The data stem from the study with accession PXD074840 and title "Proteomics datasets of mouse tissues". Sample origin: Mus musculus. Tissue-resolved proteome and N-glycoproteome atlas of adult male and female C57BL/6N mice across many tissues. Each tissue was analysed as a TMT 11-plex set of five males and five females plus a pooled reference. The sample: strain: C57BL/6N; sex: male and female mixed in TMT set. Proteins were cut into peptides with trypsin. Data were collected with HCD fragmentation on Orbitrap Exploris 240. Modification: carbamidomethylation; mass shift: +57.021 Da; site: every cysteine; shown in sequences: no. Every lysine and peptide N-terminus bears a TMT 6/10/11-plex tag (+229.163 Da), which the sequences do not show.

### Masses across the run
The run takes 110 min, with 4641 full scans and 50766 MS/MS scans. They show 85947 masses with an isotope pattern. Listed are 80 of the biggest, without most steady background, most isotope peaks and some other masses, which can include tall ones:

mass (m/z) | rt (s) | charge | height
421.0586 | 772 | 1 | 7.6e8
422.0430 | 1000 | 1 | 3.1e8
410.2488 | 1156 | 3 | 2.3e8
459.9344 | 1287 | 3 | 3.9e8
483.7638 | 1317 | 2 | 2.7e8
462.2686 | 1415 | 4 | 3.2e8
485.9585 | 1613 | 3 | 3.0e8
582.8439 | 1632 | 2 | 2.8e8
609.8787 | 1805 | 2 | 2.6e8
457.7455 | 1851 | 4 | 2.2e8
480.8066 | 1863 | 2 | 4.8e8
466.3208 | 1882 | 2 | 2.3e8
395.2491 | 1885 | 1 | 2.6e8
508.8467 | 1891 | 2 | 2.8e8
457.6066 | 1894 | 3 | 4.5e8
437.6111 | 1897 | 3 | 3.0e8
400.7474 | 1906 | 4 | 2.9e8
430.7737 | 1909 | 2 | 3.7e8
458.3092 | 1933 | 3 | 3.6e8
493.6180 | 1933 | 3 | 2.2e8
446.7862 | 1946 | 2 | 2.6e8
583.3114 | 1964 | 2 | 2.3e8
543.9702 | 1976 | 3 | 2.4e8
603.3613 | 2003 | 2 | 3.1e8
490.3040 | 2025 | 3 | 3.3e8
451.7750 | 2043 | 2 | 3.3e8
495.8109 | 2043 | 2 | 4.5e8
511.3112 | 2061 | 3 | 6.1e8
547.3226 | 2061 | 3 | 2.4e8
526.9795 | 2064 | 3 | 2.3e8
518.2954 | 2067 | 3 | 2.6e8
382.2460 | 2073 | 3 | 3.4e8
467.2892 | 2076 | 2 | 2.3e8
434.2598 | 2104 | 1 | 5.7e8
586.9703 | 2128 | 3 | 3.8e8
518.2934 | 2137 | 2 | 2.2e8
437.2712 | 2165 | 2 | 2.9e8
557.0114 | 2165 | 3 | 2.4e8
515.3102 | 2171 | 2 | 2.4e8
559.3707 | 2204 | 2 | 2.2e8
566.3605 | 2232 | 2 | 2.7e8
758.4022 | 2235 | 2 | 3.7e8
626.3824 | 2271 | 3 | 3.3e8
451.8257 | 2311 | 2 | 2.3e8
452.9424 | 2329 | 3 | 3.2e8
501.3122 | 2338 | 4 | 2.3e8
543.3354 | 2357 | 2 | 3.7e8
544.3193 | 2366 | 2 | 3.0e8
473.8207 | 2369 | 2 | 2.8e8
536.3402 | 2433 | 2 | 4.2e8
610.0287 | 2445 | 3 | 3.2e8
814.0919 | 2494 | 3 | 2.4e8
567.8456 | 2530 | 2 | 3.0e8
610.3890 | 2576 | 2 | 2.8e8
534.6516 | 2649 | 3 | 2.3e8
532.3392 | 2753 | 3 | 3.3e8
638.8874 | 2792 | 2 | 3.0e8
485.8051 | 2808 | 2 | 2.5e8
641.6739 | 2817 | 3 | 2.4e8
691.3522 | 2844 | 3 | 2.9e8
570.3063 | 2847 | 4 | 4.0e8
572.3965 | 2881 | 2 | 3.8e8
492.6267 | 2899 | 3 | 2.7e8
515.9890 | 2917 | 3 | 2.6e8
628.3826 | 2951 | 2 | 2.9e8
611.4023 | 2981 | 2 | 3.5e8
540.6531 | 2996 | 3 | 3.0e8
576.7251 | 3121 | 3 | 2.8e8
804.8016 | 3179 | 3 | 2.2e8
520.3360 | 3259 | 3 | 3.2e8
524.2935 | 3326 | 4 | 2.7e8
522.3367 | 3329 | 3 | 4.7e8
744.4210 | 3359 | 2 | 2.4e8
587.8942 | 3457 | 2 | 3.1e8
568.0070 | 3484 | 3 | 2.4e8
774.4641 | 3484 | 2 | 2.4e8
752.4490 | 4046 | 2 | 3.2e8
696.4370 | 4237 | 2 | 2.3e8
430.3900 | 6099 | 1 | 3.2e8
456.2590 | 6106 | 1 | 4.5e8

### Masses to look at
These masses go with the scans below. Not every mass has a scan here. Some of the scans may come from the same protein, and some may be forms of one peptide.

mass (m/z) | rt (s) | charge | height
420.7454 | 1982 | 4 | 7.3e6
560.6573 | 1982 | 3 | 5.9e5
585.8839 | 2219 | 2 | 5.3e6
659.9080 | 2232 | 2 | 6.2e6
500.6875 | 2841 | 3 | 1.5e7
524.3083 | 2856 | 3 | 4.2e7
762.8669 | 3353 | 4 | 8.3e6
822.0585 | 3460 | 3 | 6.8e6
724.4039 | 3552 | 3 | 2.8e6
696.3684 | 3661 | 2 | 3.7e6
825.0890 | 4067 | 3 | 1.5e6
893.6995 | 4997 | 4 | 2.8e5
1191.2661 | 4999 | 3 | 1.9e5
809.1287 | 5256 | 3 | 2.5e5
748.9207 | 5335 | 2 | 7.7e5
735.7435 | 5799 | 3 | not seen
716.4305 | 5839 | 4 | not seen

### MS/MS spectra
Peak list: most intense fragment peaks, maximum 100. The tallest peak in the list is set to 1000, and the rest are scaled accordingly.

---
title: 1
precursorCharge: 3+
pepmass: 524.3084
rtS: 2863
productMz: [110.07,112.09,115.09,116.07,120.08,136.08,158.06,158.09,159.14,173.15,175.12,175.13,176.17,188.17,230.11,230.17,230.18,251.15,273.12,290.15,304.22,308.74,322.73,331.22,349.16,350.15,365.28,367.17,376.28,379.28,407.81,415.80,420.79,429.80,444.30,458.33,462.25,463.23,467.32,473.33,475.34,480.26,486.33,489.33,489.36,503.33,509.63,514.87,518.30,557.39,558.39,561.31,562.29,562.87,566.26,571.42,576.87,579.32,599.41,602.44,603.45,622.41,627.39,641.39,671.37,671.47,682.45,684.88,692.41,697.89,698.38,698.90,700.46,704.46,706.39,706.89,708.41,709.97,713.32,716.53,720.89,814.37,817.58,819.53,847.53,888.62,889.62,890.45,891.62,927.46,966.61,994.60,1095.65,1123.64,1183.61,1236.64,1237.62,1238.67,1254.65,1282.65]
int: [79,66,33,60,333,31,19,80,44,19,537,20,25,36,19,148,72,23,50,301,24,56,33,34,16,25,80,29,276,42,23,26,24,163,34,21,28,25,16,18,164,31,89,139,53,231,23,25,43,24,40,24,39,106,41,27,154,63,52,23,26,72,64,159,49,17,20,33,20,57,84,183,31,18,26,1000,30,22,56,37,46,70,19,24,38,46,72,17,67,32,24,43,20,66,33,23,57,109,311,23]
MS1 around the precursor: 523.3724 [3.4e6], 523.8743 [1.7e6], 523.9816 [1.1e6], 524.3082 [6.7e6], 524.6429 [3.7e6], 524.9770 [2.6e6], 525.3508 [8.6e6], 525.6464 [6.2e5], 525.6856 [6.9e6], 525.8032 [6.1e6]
Peak assignments:
mz,ion
175.12,y1
290.15,y2
566.26,y4
713.32,y5
814.37,y6
927.46,y7
322.73,b2(2+)
379.28,b3(2+)
429.80,b4(2+)
503.33,b5(2+)
576.87,b6(2+)
641.39,b7(2+)
698.90,b8(2+)
158.09,y1-NH3
273.12,y2-NH3
420.79,b4-H2O(2+)
518.30,precursor-H2O(3+)
112.09,imm R-NH3
120.08,imm F
Matches:
#1 GKITFFEDR (confidence 90%)
From: Gamma-crystallin B (Crygb, P04344) (or a close relative)

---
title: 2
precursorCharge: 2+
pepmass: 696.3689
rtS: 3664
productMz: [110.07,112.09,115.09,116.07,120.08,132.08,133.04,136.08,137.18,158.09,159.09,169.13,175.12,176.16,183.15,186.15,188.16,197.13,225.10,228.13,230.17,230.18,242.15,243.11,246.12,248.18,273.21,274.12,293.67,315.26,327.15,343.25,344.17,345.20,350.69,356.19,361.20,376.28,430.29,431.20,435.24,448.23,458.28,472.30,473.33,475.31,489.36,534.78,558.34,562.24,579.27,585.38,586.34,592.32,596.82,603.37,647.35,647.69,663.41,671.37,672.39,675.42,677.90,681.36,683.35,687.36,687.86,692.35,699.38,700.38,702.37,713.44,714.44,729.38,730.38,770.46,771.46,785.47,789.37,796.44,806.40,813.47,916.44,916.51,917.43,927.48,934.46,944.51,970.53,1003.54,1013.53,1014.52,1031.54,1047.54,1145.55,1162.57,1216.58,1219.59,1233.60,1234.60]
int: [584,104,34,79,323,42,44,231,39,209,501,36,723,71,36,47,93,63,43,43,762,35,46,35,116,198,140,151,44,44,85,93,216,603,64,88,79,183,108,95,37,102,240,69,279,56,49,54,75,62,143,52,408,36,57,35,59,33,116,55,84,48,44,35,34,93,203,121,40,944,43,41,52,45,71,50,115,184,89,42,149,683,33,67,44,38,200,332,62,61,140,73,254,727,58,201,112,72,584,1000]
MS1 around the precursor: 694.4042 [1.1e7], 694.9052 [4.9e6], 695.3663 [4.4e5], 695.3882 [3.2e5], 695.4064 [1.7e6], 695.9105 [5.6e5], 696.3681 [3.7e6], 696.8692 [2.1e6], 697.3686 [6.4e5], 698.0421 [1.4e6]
Peak assignments:
mz,ion
175.12,y1
361.20,y2
448.23,y3
579.27,y4
692.35,y5
806.40,y6
934.46,y7
1047.54,y8
345.20,b1
458.28,b2
586.34,b3
700.38,b4
813.47,b5
944.51,b6
1031.54,b7
158.09,y1-NH3
344.17,y2-NH3
431.20,y3-NH3
562.24,y4-NH3
789.37,y6-NH3
916.44,y7-H2O
917.43,y7-NH3
683.35,b4-NH3
796.44,b5-NH3
927.48,b6-NH3
1013.53,b7-H2O
1014.52,b7-NH3
430.29,a2
558.34,a3
672.39,a4
785.47,a5
916.51,a6
1003.54,a7
687.36,precursor-H2O(2+)
687.86,precursor-NH3(2+)
228.13,NL internal
242.15,LQ internal
243.11,QN internal
246.12,SW-CO internal
274.12,SW internal
356.19,LQN internal
112.09,imm R-NH3
159.09,imm W
230.17,tag ion
Matches:
#1 DLQNLMSWR (confidence 99%)
From: Neprilysin (Mme, Q61391)

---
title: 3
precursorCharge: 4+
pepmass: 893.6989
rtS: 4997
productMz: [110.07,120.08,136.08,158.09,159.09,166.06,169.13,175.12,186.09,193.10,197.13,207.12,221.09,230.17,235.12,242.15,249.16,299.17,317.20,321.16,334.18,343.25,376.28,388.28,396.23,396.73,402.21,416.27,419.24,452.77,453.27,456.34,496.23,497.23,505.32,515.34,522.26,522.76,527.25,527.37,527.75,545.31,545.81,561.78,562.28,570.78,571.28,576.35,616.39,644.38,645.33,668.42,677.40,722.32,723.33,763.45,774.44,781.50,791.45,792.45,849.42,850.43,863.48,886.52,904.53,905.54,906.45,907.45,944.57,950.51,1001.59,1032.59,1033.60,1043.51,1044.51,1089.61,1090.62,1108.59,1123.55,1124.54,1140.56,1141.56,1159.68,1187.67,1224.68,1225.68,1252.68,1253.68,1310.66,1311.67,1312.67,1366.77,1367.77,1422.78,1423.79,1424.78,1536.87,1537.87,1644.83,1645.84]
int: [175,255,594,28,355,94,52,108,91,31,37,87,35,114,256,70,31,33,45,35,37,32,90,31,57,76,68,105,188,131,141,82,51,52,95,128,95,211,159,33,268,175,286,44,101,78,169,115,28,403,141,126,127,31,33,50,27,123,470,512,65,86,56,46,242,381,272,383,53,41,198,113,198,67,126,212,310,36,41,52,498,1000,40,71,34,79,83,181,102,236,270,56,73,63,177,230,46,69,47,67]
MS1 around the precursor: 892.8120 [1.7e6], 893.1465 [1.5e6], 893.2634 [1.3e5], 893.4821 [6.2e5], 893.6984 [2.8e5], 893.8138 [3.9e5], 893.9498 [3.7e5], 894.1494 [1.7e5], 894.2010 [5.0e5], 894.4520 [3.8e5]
Peak assignments:
mz,ion
376.28,y1
505.32,y2
576.35,y3
677.40,y4
863.48,y5
950.51,y6
1108.59,y8
343.25,b1
456.34,b2
668.42,b4
781.50,b5
944.57,b6
1001.59,b7
1187.67,b8
1159.68,a8
136.08,imm Y
159.09,imm W
230.17,tag ion
Matches:
#1 LLPDIYGWPVASDNWDQTYGTSWTAEK (confidence 99%)
From: Neprilysin (Mme, Q61391)

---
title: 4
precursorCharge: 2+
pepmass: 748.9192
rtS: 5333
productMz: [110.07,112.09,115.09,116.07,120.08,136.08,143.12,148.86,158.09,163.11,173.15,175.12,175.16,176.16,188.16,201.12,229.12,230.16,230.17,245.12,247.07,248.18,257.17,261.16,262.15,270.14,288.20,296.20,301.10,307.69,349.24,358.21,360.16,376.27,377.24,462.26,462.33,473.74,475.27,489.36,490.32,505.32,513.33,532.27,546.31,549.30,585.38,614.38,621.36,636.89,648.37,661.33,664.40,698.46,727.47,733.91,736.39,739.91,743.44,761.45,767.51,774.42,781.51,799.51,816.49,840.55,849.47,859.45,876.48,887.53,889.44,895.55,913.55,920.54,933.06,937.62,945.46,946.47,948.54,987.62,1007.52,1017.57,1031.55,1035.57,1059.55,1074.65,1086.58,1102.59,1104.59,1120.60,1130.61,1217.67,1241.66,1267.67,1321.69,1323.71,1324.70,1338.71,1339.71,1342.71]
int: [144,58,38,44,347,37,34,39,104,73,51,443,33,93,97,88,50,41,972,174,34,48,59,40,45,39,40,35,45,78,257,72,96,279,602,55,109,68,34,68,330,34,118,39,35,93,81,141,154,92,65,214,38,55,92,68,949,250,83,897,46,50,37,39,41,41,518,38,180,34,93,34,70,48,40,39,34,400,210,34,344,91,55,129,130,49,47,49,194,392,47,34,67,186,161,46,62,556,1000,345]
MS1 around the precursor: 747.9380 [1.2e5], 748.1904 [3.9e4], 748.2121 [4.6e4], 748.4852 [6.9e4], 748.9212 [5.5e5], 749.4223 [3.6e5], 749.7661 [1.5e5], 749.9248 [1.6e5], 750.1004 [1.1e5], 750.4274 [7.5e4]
Peak assignments:
mz,ion
175.12,y1
262.15,y2
462.26,y4
549.30,y5
648.37,y6
761.45,y7
876.48,y8
1007.52,y9
1120.60,y10
377.24,b1
490.32,b2
621.36,b3
736.39,b4
849.47,b5
948.54,b6
1035.57,b7
158.09,y1-NH3
245.12,y2-NH3
358.21,y3-NH3
532.27,y5-NH3
743.44,y7-H2O
859.45,y8-NH3
1102.59,y10-H2O
1017.57,b7-H2O
1104.59,b8-H2O
1217.67,b9-H2O
349.24,a1
462.33,a2
920.54,a6
739.91,precursor-H2O(2+)
201.12,SL internal
229.12,DL internal
247.07,MD internal
360.16,IMD internal
112.09,imm R-NH3
120.08,imm F
230.17,tag ion
Matches:
#1 FIMDLVSSLSR (confidence 99%)
From: Neprilysin (Mme, Q61391)

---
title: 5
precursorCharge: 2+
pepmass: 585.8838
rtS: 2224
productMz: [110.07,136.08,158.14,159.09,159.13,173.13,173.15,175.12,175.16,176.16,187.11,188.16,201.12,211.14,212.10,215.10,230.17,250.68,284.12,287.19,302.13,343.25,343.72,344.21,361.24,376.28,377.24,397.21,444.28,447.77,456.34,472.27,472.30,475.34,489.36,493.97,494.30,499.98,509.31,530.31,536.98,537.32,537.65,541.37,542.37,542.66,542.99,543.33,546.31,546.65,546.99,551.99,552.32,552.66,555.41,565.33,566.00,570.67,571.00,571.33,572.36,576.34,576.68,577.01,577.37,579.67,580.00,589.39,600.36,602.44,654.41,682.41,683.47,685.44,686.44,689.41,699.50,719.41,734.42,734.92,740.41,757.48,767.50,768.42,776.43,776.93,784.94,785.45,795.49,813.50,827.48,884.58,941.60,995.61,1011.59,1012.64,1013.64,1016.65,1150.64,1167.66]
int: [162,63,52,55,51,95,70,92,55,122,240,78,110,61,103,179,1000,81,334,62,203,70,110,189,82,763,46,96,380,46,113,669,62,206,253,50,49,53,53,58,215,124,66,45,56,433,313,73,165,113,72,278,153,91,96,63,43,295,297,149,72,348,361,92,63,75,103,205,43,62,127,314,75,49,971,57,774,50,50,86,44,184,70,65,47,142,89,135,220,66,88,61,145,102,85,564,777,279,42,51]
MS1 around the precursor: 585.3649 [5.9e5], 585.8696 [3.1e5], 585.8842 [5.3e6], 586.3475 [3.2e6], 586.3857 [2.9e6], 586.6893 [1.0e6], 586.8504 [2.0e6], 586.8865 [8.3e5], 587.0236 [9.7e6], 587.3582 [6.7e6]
Peak assignments:
mz,ion
376.28,y1
489.36,y2
602.44,y3
699.50,y4
884.58,y6
287.19,b1
344.21,b2
472.27,b3
682.41,b5
795.49,b6
444.28,a3
654.41,a5
767.50,a6
577.37,precursor-NH3(2+)
230.17,tag ion
Matches:
#1 GGQPLLK (confidence 99%)
From: Neprilysin (Mme, Q61391)

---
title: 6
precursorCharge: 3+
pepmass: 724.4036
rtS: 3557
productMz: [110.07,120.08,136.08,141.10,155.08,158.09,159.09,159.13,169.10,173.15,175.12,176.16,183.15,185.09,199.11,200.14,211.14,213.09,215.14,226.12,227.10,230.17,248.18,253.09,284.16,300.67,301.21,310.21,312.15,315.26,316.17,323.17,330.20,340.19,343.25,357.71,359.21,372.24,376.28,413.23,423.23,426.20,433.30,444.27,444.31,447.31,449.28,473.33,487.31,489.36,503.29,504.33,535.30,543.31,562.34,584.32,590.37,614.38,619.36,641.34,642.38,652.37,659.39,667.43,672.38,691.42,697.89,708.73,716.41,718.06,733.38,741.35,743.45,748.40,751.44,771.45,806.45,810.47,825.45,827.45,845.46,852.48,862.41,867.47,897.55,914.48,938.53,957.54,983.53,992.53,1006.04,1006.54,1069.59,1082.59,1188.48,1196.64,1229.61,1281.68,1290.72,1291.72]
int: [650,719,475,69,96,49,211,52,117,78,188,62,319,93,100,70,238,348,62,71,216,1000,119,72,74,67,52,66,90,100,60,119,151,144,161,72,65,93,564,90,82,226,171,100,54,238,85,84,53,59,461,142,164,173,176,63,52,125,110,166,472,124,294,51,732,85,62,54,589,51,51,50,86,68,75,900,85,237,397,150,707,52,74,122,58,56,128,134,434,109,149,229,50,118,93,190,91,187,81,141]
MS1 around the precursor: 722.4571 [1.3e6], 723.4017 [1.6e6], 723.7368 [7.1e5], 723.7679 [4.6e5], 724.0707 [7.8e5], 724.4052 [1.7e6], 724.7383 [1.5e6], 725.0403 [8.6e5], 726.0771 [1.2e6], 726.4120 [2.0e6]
Peak assignments:
mz,ion
376.28,y1
504.33,y2
619.36,y3
748.40,y4
845.46,y5
423.23,y5(2+)
992.53,y6
301.21,b1
372.24,b2
503.29,b3
825.45,b6
938.53,b7
487.31,y2-NH3
827.45,y5-H2O
323.17,PPQ internal
120.08,imm F
230.17,tag ion
Matches:
#1 AAMPPQIIQFPEDQK (confidence 99%)
From: Myosin light chain kinase, smooth muscle (Mylk, Q6PDN3)

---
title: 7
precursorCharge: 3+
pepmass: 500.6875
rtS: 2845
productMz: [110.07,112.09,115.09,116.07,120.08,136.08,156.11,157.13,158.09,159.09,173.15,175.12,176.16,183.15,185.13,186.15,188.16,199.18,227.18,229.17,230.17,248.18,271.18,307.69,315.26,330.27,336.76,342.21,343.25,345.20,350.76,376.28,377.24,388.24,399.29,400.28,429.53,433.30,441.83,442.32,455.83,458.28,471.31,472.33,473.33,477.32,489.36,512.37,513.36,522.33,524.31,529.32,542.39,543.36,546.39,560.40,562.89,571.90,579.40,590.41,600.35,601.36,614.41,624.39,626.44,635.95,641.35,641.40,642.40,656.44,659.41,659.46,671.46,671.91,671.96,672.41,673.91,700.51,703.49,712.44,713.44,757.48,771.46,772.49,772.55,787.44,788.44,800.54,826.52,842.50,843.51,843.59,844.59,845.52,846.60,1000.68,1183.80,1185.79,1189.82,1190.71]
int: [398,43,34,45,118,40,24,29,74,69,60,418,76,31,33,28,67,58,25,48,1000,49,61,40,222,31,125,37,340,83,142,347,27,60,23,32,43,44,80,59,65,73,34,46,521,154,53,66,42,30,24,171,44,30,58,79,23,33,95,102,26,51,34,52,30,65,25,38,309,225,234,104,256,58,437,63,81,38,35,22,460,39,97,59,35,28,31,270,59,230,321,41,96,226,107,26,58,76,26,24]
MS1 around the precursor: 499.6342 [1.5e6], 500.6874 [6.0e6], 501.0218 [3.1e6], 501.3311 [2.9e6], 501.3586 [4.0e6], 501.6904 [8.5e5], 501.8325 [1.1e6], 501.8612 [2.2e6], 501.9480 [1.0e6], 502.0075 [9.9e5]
Peak assignments:
mz,ion
376.28,y1
477.32,y2
590.41,y3
703.49,y4
800.54,y5
579.40,y6(2+)
343.25,b1
700.51,b2
350.76,b2(2+)
399.29,b3(2+)
455.83,b4(2+)
512.37,b5(2+)
562.89,b6(2+)
315.26,a1
230.17,tag ion
Matches:
#1 LKPILTK (confidence 99%)
From: Neprilysin (Mme, Q61391)

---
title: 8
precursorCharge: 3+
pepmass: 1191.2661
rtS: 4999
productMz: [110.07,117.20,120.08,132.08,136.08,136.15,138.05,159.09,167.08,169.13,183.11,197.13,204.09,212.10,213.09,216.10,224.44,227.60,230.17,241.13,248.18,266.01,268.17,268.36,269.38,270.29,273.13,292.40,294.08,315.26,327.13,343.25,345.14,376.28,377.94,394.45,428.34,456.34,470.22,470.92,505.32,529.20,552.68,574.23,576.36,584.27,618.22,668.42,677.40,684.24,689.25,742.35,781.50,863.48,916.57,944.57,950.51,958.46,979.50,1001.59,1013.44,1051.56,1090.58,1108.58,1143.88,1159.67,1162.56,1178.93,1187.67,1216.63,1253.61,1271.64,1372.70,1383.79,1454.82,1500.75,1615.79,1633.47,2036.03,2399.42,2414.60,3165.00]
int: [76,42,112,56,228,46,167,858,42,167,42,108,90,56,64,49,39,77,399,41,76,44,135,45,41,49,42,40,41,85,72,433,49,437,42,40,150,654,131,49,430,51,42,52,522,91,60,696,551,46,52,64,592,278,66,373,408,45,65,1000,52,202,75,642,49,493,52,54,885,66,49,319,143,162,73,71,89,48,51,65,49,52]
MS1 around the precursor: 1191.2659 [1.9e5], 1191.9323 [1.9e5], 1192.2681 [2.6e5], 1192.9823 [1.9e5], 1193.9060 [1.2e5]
Same neutral mass as scan 3, at another charge and at about the same time. Shared peaks include scan 3's b8, y1, y2, y3, y4, y5, y6 and y8.
Peak assignments:
mz,ion
376.28,y1
505.32,y2
576.36,y3
677.40,y4
863.48,y5
950.51,y6
1051.56,y7
1108.58,y8
1271.64,y9
1372.70,y10
1500.75,y11
1615.79,y12
343.25,b1
456.34,b2
668.42,b4
781.50,b5
944.57,b6
1001.59,b7
1187.67,b8
1383.79,b10
1454.82,b11
1090.58,y8-H2O
315.26,a1
428.34,a2
916.57,a6
1159.67,a8
169.13,PV-CO internal
197.13,PV internal
213.09,PD internal
268.17,PVA internal
327.13,DQT-H2O internal
345.14,DQT internal
470.22,PVASD internal
584.27,PVASDN internal
136.08,imm Y
159.09,imm W
230.17,tag ion
Matches:
#1 LLPDIYGWPVASDNWDQTYGTSWTAEK (confidence 99%)
From: Neprilysin (Mme, Q61391)

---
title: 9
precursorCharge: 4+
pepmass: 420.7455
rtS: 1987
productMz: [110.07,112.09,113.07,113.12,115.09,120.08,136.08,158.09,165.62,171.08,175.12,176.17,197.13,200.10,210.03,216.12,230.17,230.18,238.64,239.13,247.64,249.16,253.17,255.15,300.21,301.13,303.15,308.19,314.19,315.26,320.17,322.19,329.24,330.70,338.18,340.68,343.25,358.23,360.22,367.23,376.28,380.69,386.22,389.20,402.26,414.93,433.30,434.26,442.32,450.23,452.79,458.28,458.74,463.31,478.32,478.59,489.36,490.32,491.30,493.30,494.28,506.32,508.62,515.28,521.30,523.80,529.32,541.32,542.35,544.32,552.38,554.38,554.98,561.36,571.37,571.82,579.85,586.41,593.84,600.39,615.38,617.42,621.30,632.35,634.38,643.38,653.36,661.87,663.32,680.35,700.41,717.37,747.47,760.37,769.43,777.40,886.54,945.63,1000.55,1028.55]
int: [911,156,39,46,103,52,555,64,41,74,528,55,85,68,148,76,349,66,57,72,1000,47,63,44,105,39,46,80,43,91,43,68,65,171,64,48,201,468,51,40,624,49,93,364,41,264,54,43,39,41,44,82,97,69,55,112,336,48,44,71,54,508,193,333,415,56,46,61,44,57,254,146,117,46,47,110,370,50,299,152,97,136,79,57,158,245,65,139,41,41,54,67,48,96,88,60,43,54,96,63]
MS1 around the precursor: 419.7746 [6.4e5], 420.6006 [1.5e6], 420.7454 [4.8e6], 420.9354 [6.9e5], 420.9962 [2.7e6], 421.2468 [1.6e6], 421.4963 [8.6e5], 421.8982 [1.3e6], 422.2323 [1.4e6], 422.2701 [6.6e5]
Peak assignments:
mz,ion
175.12,y1
494.28,y3
247.64,y3(2+)
680.35,y5
340.68,y5(2+)
777.40,y6
389.20,y6(2+)
523.80,y8(2+)
661.87,y10(2+)
358.23,b1
521.30,b2
634.38,b3
747.47,b4
529.32,b7(2+)
593.84,b8(2+)
158.09,y1-NH3
314.19,y2-NH3
239.13,y3-NH3(2+)
663.32,y5-NH3
760.37,y6-NH3
380.69,y6-NH3(2+)
458.74,y7-NH3(2+)
515.28,y8-NH3(2+)
571.82,y9-NH3(2+)
653.36,y10-NH3(2+)
886.54,b5-NH3
493.30,a2
112.09,imm R-NH3
136.08,imm Y
230.17,tag ion
Matches:
#1 QYLLRPGEYRR (confidence 99%)
From: Gamma-crystallin B (Crygb, P04344) (or a close relative)

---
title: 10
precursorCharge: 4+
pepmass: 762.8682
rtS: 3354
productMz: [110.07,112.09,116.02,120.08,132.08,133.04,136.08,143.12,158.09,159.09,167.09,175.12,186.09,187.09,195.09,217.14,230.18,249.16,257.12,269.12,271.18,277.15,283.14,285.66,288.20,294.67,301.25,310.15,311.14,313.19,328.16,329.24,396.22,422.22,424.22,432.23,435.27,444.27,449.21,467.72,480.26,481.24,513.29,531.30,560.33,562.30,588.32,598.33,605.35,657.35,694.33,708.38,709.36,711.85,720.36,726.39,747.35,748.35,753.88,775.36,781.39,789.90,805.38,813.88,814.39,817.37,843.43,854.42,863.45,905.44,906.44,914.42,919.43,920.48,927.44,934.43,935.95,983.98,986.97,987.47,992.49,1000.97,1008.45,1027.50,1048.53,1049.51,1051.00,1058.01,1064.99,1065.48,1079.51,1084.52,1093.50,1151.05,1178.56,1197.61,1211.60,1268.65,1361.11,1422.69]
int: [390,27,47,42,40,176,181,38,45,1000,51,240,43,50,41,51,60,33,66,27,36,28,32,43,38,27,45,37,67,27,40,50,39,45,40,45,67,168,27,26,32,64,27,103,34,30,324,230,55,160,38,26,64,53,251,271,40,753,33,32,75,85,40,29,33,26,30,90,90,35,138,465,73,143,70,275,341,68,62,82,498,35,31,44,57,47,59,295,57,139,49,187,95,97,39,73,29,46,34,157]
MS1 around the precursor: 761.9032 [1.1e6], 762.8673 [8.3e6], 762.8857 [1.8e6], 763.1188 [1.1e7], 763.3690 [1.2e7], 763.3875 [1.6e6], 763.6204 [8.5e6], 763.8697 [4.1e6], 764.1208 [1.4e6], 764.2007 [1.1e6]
Peak assignments:
mz,ion
175.12,y1
288.20,y2
435.27,y3
598.33,y4
726.39,y5
863.45,y6
432.23,y6(2+)
920.48,y7
1048.53,y8
1211.60,y9
1422.69,y11
711.85,y11(2+)
789.90,y12(2+)
854.42,y13(2+)
935.95,y14(2+)
992.49,y15(2+)
1058.01,y16(2+)
1151.05,y17(2+)
531.30,b3
588.32,b4
748.35,b5
934.43,b6
1178.56,b8
813.88,b11(2+)
919.43,b13(2+)
1000.97,b14(2+)
1064.99,b15(2+)
1093.50,b16(2+)
158.09,y1-NH3
271.18,y2-NH3
709.36,y5-NH3
781.39,y12-NH3(2+)
927.44,y14-NH3(2+)
983.98,y15-NH3(2+)
1049.51,y16-NH3(2+)
513.29,b3-H2O
805.38,b11-NH3(2+)
906.44,a6
167.09,GH-CO internal
186.09,QG internal
195.09,GH internal
249.16,LY-CO internal
277.15,LY internal
449.21,YER internal
562.30,LYER internal
110.07,imm H
112.09,imm R-NH3
120.08,imm F
133.04,imm C(cam)
136.08,imm Y
159.09,imm W
814.39,b11(2+) iso1
Matches:
#1 VDSGCWMLYERPNYQGHQYFLR (confidence 99%)
From: Gamma-crystallin B (Crygb, P04344) (or a close relative)

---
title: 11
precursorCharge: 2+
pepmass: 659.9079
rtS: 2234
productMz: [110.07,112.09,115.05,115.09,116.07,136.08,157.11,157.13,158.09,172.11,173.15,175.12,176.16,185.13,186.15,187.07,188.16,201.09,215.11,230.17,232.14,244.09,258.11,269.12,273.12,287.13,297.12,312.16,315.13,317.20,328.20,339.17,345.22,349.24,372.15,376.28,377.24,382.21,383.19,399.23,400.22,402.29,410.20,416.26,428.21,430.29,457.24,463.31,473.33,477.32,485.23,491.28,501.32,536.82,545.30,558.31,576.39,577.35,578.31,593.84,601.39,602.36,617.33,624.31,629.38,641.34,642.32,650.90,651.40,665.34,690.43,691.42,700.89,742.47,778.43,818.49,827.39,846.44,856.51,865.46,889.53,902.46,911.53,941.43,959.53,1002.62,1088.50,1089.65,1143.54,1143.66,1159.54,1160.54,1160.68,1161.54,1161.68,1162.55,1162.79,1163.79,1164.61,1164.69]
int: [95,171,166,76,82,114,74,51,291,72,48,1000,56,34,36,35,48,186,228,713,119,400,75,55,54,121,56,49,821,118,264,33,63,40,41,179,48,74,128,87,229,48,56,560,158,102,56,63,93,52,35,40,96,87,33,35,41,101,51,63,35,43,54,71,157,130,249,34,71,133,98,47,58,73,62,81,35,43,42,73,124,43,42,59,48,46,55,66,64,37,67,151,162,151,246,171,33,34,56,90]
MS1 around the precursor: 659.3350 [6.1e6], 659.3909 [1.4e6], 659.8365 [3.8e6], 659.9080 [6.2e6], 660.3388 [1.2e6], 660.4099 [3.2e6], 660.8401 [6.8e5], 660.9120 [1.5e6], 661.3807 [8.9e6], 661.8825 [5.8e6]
Peak assignments:
mz,ion
376.28,y1
463.31,y2
577.35,y3
690.43,y4
818.49,y5
889.53,y6
1002.62,y7
317.20,b1
430.29,b2
501.32,b3
629.38,b4
742.47,b5
856.51,b6
402.29,a2
473.33,a3
601.39,a4
650.90,precursor-H2O(2+)
651.40,precursor-NH3(2+)
230.17,tag ion
Matches:
#1 SIAQLNSK (confidence 90%)
From: Neprilysin (Mme, Q61391)
Looks chimeric with: FNSSISYDR, charge 2, m/z 659.33; its peaks: y1 175.12, b2 491.28, b3 578.31, b4 665.34, b5 778.43, y7 827.39, b6 865.46, y8 941.43

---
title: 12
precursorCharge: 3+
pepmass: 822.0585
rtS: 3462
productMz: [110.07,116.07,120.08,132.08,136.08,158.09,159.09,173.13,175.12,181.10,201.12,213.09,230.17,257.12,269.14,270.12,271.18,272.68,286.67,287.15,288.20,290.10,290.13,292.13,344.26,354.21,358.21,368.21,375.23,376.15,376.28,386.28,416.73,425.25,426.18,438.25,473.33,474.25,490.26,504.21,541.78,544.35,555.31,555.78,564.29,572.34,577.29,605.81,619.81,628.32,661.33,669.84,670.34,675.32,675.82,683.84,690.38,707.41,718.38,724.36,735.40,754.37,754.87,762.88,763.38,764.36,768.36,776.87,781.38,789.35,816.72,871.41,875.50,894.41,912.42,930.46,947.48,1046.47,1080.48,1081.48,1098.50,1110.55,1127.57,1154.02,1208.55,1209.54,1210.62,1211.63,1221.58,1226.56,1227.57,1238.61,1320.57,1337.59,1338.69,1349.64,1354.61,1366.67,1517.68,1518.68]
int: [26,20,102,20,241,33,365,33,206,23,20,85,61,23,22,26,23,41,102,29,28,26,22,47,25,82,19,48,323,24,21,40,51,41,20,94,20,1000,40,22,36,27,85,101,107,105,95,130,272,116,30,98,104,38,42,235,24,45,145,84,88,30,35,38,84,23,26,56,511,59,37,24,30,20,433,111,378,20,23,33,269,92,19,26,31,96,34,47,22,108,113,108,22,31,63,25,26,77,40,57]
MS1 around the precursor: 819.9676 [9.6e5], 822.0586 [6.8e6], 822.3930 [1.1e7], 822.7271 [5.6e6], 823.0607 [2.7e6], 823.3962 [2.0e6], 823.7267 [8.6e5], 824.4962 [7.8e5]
Peak assignments:
mz,ion
175.12,y1
288.20,y2
375.23,y3
490.26,y4
577.29,y5
724.36,y6
781.38,y7
912.42,y8
1098.50,y9
1226.56,y10
1354.61,y11
1517.68,y12
386.28,b1
572.34,b3
286.67,b3(2+)
735.40,b4
368.21,b4(2+)
416.73,b5(2+)
947.48,b6
474.25,b6(2+)
1110.55,b7
555.78,b7(2+)
1238.61,b8
619.81,b8(2+)
1366.67,b9
683.84,b9(2+)
776.87,b10(2+)
158.09,y1-NH3
271.18,y2-NH3
358.21,y3-NH3
763.38,y7-H2O
764.36,y7-NH3
894.41,y8-H2O
1080.48,y9-H2O
1081.48,y9-NH3
1208.55,y10-H2O
1209.54,y10-NH3
1337.59,y11-NH3
555.31,b3-NH3
718.38,b4-NH3
930.46,b6-NH3
1221.58,b8-NH3
1349.64,b9-NH3
675.32,b9-NH3(2+)
768.36,b10-NH3(2+)
544.35,a3
707.41,a4
173.13,SI-CO internal
201.12,SI internal
213.09,PD internal
257.12,QQ internal
290.10,SDS internal
292.13,YQ internal
376.15,YPD internal
504.21,PDYQ internal
120.08,imm F
136.08,imm Y
159.09,imm W
230.17,tag ion
675.82,b9-NH3(2+) iso1
1227.57,y10 iso1
1518.68,y12 iso1
Matches:
#1 RGEYPDYQQWMGFSDSIR (confidence 99%)
From: Gamma-crystallin B (Crygb, P04344) (or a close relative)

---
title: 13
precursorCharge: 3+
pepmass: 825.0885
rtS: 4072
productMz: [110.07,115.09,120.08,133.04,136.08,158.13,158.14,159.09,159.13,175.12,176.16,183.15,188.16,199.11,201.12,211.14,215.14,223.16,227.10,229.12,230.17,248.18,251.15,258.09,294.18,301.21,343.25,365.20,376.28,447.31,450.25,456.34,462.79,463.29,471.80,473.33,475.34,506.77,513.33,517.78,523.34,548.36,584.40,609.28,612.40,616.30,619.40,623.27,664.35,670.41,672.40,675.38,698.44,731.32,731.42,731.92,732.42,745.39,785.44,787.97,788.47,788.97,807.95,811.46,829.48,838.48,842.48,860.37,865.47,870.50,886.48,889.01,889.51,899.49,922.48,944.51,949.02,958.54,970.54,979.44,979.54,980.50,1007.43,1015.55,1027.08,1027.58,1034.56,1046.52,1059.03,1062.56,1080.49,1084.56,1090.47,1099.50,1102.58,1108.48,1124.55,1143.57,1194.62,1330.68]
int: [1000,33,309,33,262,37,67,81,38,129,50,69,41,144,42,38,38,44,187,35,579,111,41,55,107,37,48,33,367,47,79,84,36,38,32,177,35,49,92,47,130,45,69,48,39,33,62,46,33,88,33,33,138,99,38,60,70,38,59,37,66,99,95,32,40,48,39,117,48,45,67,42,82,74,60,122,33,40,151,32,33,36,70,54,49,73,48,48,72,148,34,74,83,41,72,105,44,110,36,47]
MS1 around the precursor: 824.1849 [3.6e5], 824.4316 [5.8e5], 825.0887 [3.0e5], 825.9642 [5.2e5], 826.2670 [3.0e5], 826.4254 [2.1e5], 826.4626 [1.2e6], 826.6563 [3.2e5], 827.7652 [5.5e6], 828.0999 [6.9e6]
Peak assignments:
mz,ion
376.28,y1
523.34,y2
670.41,y3
785.44,y4
886.48,y5
1046.52,y6
1143.57,y7
343.25,b1
456.34,b2
584.40,b3
698.44,b4
829.48,b5
944.51,b6
1015.55,b7
1102.58,b8
1330.68,b10
1084.56,b8-H2O
120.08,imm F
133.04,imm C(cam)
230.17,tag ion
Matches:
#1 LIQNMDASVEPCTDFFK (confidence 99%)
From: Neprilysin (Mme, Q61391)

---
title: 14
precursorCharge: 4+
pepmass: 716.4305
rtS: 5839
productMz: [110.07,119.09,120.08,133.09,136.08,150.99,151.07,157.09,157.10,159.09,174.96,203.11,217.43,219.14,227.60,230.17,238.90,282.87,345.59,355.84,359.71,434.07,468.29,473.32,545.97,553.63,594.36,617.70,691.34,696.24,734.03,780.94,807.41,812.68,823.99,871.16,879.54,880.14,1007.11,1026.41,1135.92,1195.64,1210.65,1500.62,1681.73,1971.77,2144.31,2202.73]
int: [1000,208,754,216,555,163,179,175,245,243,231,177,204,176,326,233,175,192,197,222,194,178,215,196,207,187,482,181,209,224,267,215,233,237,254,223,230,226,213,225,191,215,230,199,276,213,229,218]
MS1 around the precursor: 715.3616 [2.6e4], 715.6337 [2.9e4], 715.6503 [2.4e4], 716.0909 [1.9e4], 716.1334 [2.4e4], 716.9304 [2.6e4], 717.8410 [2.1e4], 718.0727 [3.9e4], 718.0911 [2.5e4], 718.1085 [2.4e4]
Peak assignments: no assignments
Matches: unknown

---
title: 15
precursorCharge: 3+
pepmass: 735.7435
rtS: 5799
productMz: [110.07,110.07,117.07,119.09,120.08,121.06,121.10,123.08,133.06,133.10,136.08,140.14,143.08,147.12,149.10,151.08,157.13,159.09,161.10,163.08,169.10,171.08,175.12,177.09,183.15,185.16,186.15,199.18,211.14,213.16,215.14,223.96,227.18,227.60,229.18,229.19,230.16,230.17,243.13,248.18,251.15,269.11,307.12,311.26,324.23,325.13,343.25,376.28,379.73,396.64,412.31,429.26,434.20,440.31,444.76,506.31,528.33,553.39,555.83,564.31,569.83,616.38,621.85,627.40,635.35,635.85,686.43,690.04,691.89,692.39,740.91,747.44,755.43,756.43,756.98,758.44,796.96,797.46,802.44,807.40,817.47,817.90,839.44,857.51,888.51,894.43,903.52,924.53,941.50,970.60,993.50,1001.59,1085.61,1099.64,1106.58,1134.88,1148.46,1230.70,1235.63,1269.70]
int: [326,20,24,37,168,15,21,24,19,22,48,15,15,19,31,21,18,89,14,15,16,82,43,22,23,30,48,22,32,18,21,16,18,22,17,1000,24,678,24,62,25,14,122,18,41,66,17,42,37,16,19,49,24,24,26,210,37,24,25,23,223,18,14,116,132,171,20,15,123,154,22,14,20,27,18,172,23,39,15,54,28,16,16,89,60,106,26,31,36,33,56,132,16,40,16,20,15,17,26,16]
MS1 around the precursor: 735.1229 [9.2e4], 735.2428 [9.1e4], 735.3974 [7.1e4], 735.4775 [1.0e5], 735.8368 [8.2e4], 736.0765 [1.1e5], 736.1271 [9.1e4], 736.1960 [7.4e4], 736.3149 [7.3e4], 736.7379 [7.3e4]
Peak assignments:
mz,ion
175.12,y1
564.31,y4
807.40,y7
894.43,y8
993.50,y9
1106.58,y10
1235.63,y11
839.44,y15(2+)
528.33,b3
627.40,b4
758.44,b5
857.51,b6
970.60,b7
1099.64,b8
434.20,y3-NH3
120.08,imm F
230.17,tag ion
Matches:
#1 ANIVMVLEIVSGGELFER (confidence 99%)
From: Myosin light chain kinase, smooth muscle (Mylk, Q6PDN3)

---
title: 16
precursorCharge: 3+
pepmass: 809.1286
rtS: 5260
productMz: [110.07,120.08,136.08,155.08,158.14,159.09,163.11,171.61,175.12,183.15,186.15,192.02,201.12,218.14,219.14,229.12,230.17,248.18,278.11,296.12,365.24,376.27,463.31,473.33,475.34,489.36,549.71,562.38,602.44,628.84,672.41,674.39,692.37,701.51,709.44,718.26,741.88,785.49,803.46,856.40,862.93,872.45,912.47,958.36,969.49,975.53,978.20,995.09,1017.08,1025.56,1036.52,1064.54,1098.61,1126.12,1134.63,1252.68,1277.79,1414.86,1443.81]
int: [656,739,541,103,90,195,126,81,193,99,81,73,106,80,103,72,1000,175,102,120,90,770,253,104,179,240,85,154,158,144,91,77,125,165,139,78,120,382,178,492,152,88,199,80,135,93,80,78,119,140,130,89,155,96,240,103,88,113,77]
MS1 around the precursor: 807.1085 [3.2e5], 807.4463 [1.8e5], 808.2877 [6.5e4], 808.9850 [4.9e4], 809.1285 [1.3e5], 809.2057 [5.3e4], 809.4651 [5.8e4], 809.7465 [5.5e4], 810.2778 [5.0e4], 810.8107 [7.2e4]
Peak assignments:
mz,ion
376.27,y1
489.36,y2
602.44,y3
701.51,y4
672.41,y9(2+)
785.49,y11(2+)
1017.08,y15(2+)
856.40,b5
969.49,b6
741.88,b10(2+)
862.93,b12(2+)
912.47,b13(2+)
1025.56,b15(2+)
365.24,a1
803.46,precursor-NH3(3+)
201.12,DI-CO internal
229.12,DI internal
120.08,imm F
136.08,imm Y
230.17,tag ion
Matches:
#1 YSNFDILRDELEVILK (confidence 99%)
From: Neprilysin (Mme, Q61391)

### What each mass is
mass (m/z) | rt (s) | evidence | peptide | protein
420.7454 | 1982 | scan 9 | QYLLRPGEYRR | Crygb (or a close relative)
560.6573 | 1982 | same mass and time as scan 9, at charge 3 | QYLLRPGEYRR | Crygb (or a close relative)
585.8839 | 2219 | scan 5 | GGQPLLK | Mme
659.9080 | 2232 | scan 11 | SIAQLNSK | Mme
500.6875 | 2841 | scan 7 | LKPILTK | Mme
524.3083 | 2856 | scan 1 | GKITFFEDR | Crygb (or a close relative)
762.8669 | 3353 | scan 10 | VDSGCWMLYERPNYQGHQYFLR | Crygb (or a close relative)
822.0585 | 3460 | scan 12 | RGEYPDYQQWMGFSDSIR | Crygb (or a close relative)
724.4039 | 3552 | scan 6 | AAMPPQIIQFPEDQK | Mylk
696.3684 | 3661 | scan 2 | DLQNLMSWR | Mme
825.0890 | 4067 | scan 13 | LIQNMDASVEPCTDFFK | Mme
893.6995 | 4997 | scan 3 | LLPDIYGWPVASDNWDQTYGTSWTAEK | Mme
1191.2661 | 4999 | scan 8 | LLPDIYGWPVASDNWDQTYGTSWTAEK | Mme
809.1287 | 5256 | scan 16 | YSNFDILRDELEVILK | Mme
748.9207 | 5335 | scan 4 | FIMDLVSSLSR | Mme
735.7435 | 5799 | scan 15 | ANIVMVLEIVSGGELFER | Mylk
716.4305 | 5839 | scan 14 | unknown | -

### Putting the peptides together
- Scans 1, 9, 10 and 12: 4 peptides of Gamma-crystallin B (Crygb, P04344). These scans cover residues 2-10, 38-77 and 144-154 of its 175 residues. Each could also come from a close relative.
- Scans 2, 3, 4, 5, 7, 8, 11, 13 and 16: 8 peptides of Neprilysin (Mme, Q61391). These scans cover residues 69-85, 104-119, 153-194, 355-361 and 366-385 of its 750 residues.
- Scans 6 and 15: 2 peptides of Myosin light chain kinase, smooth muscle (Mylk, Q6PDN3). These scans cover residues 1256-1270 and 1554-1571 of its 1941 residues.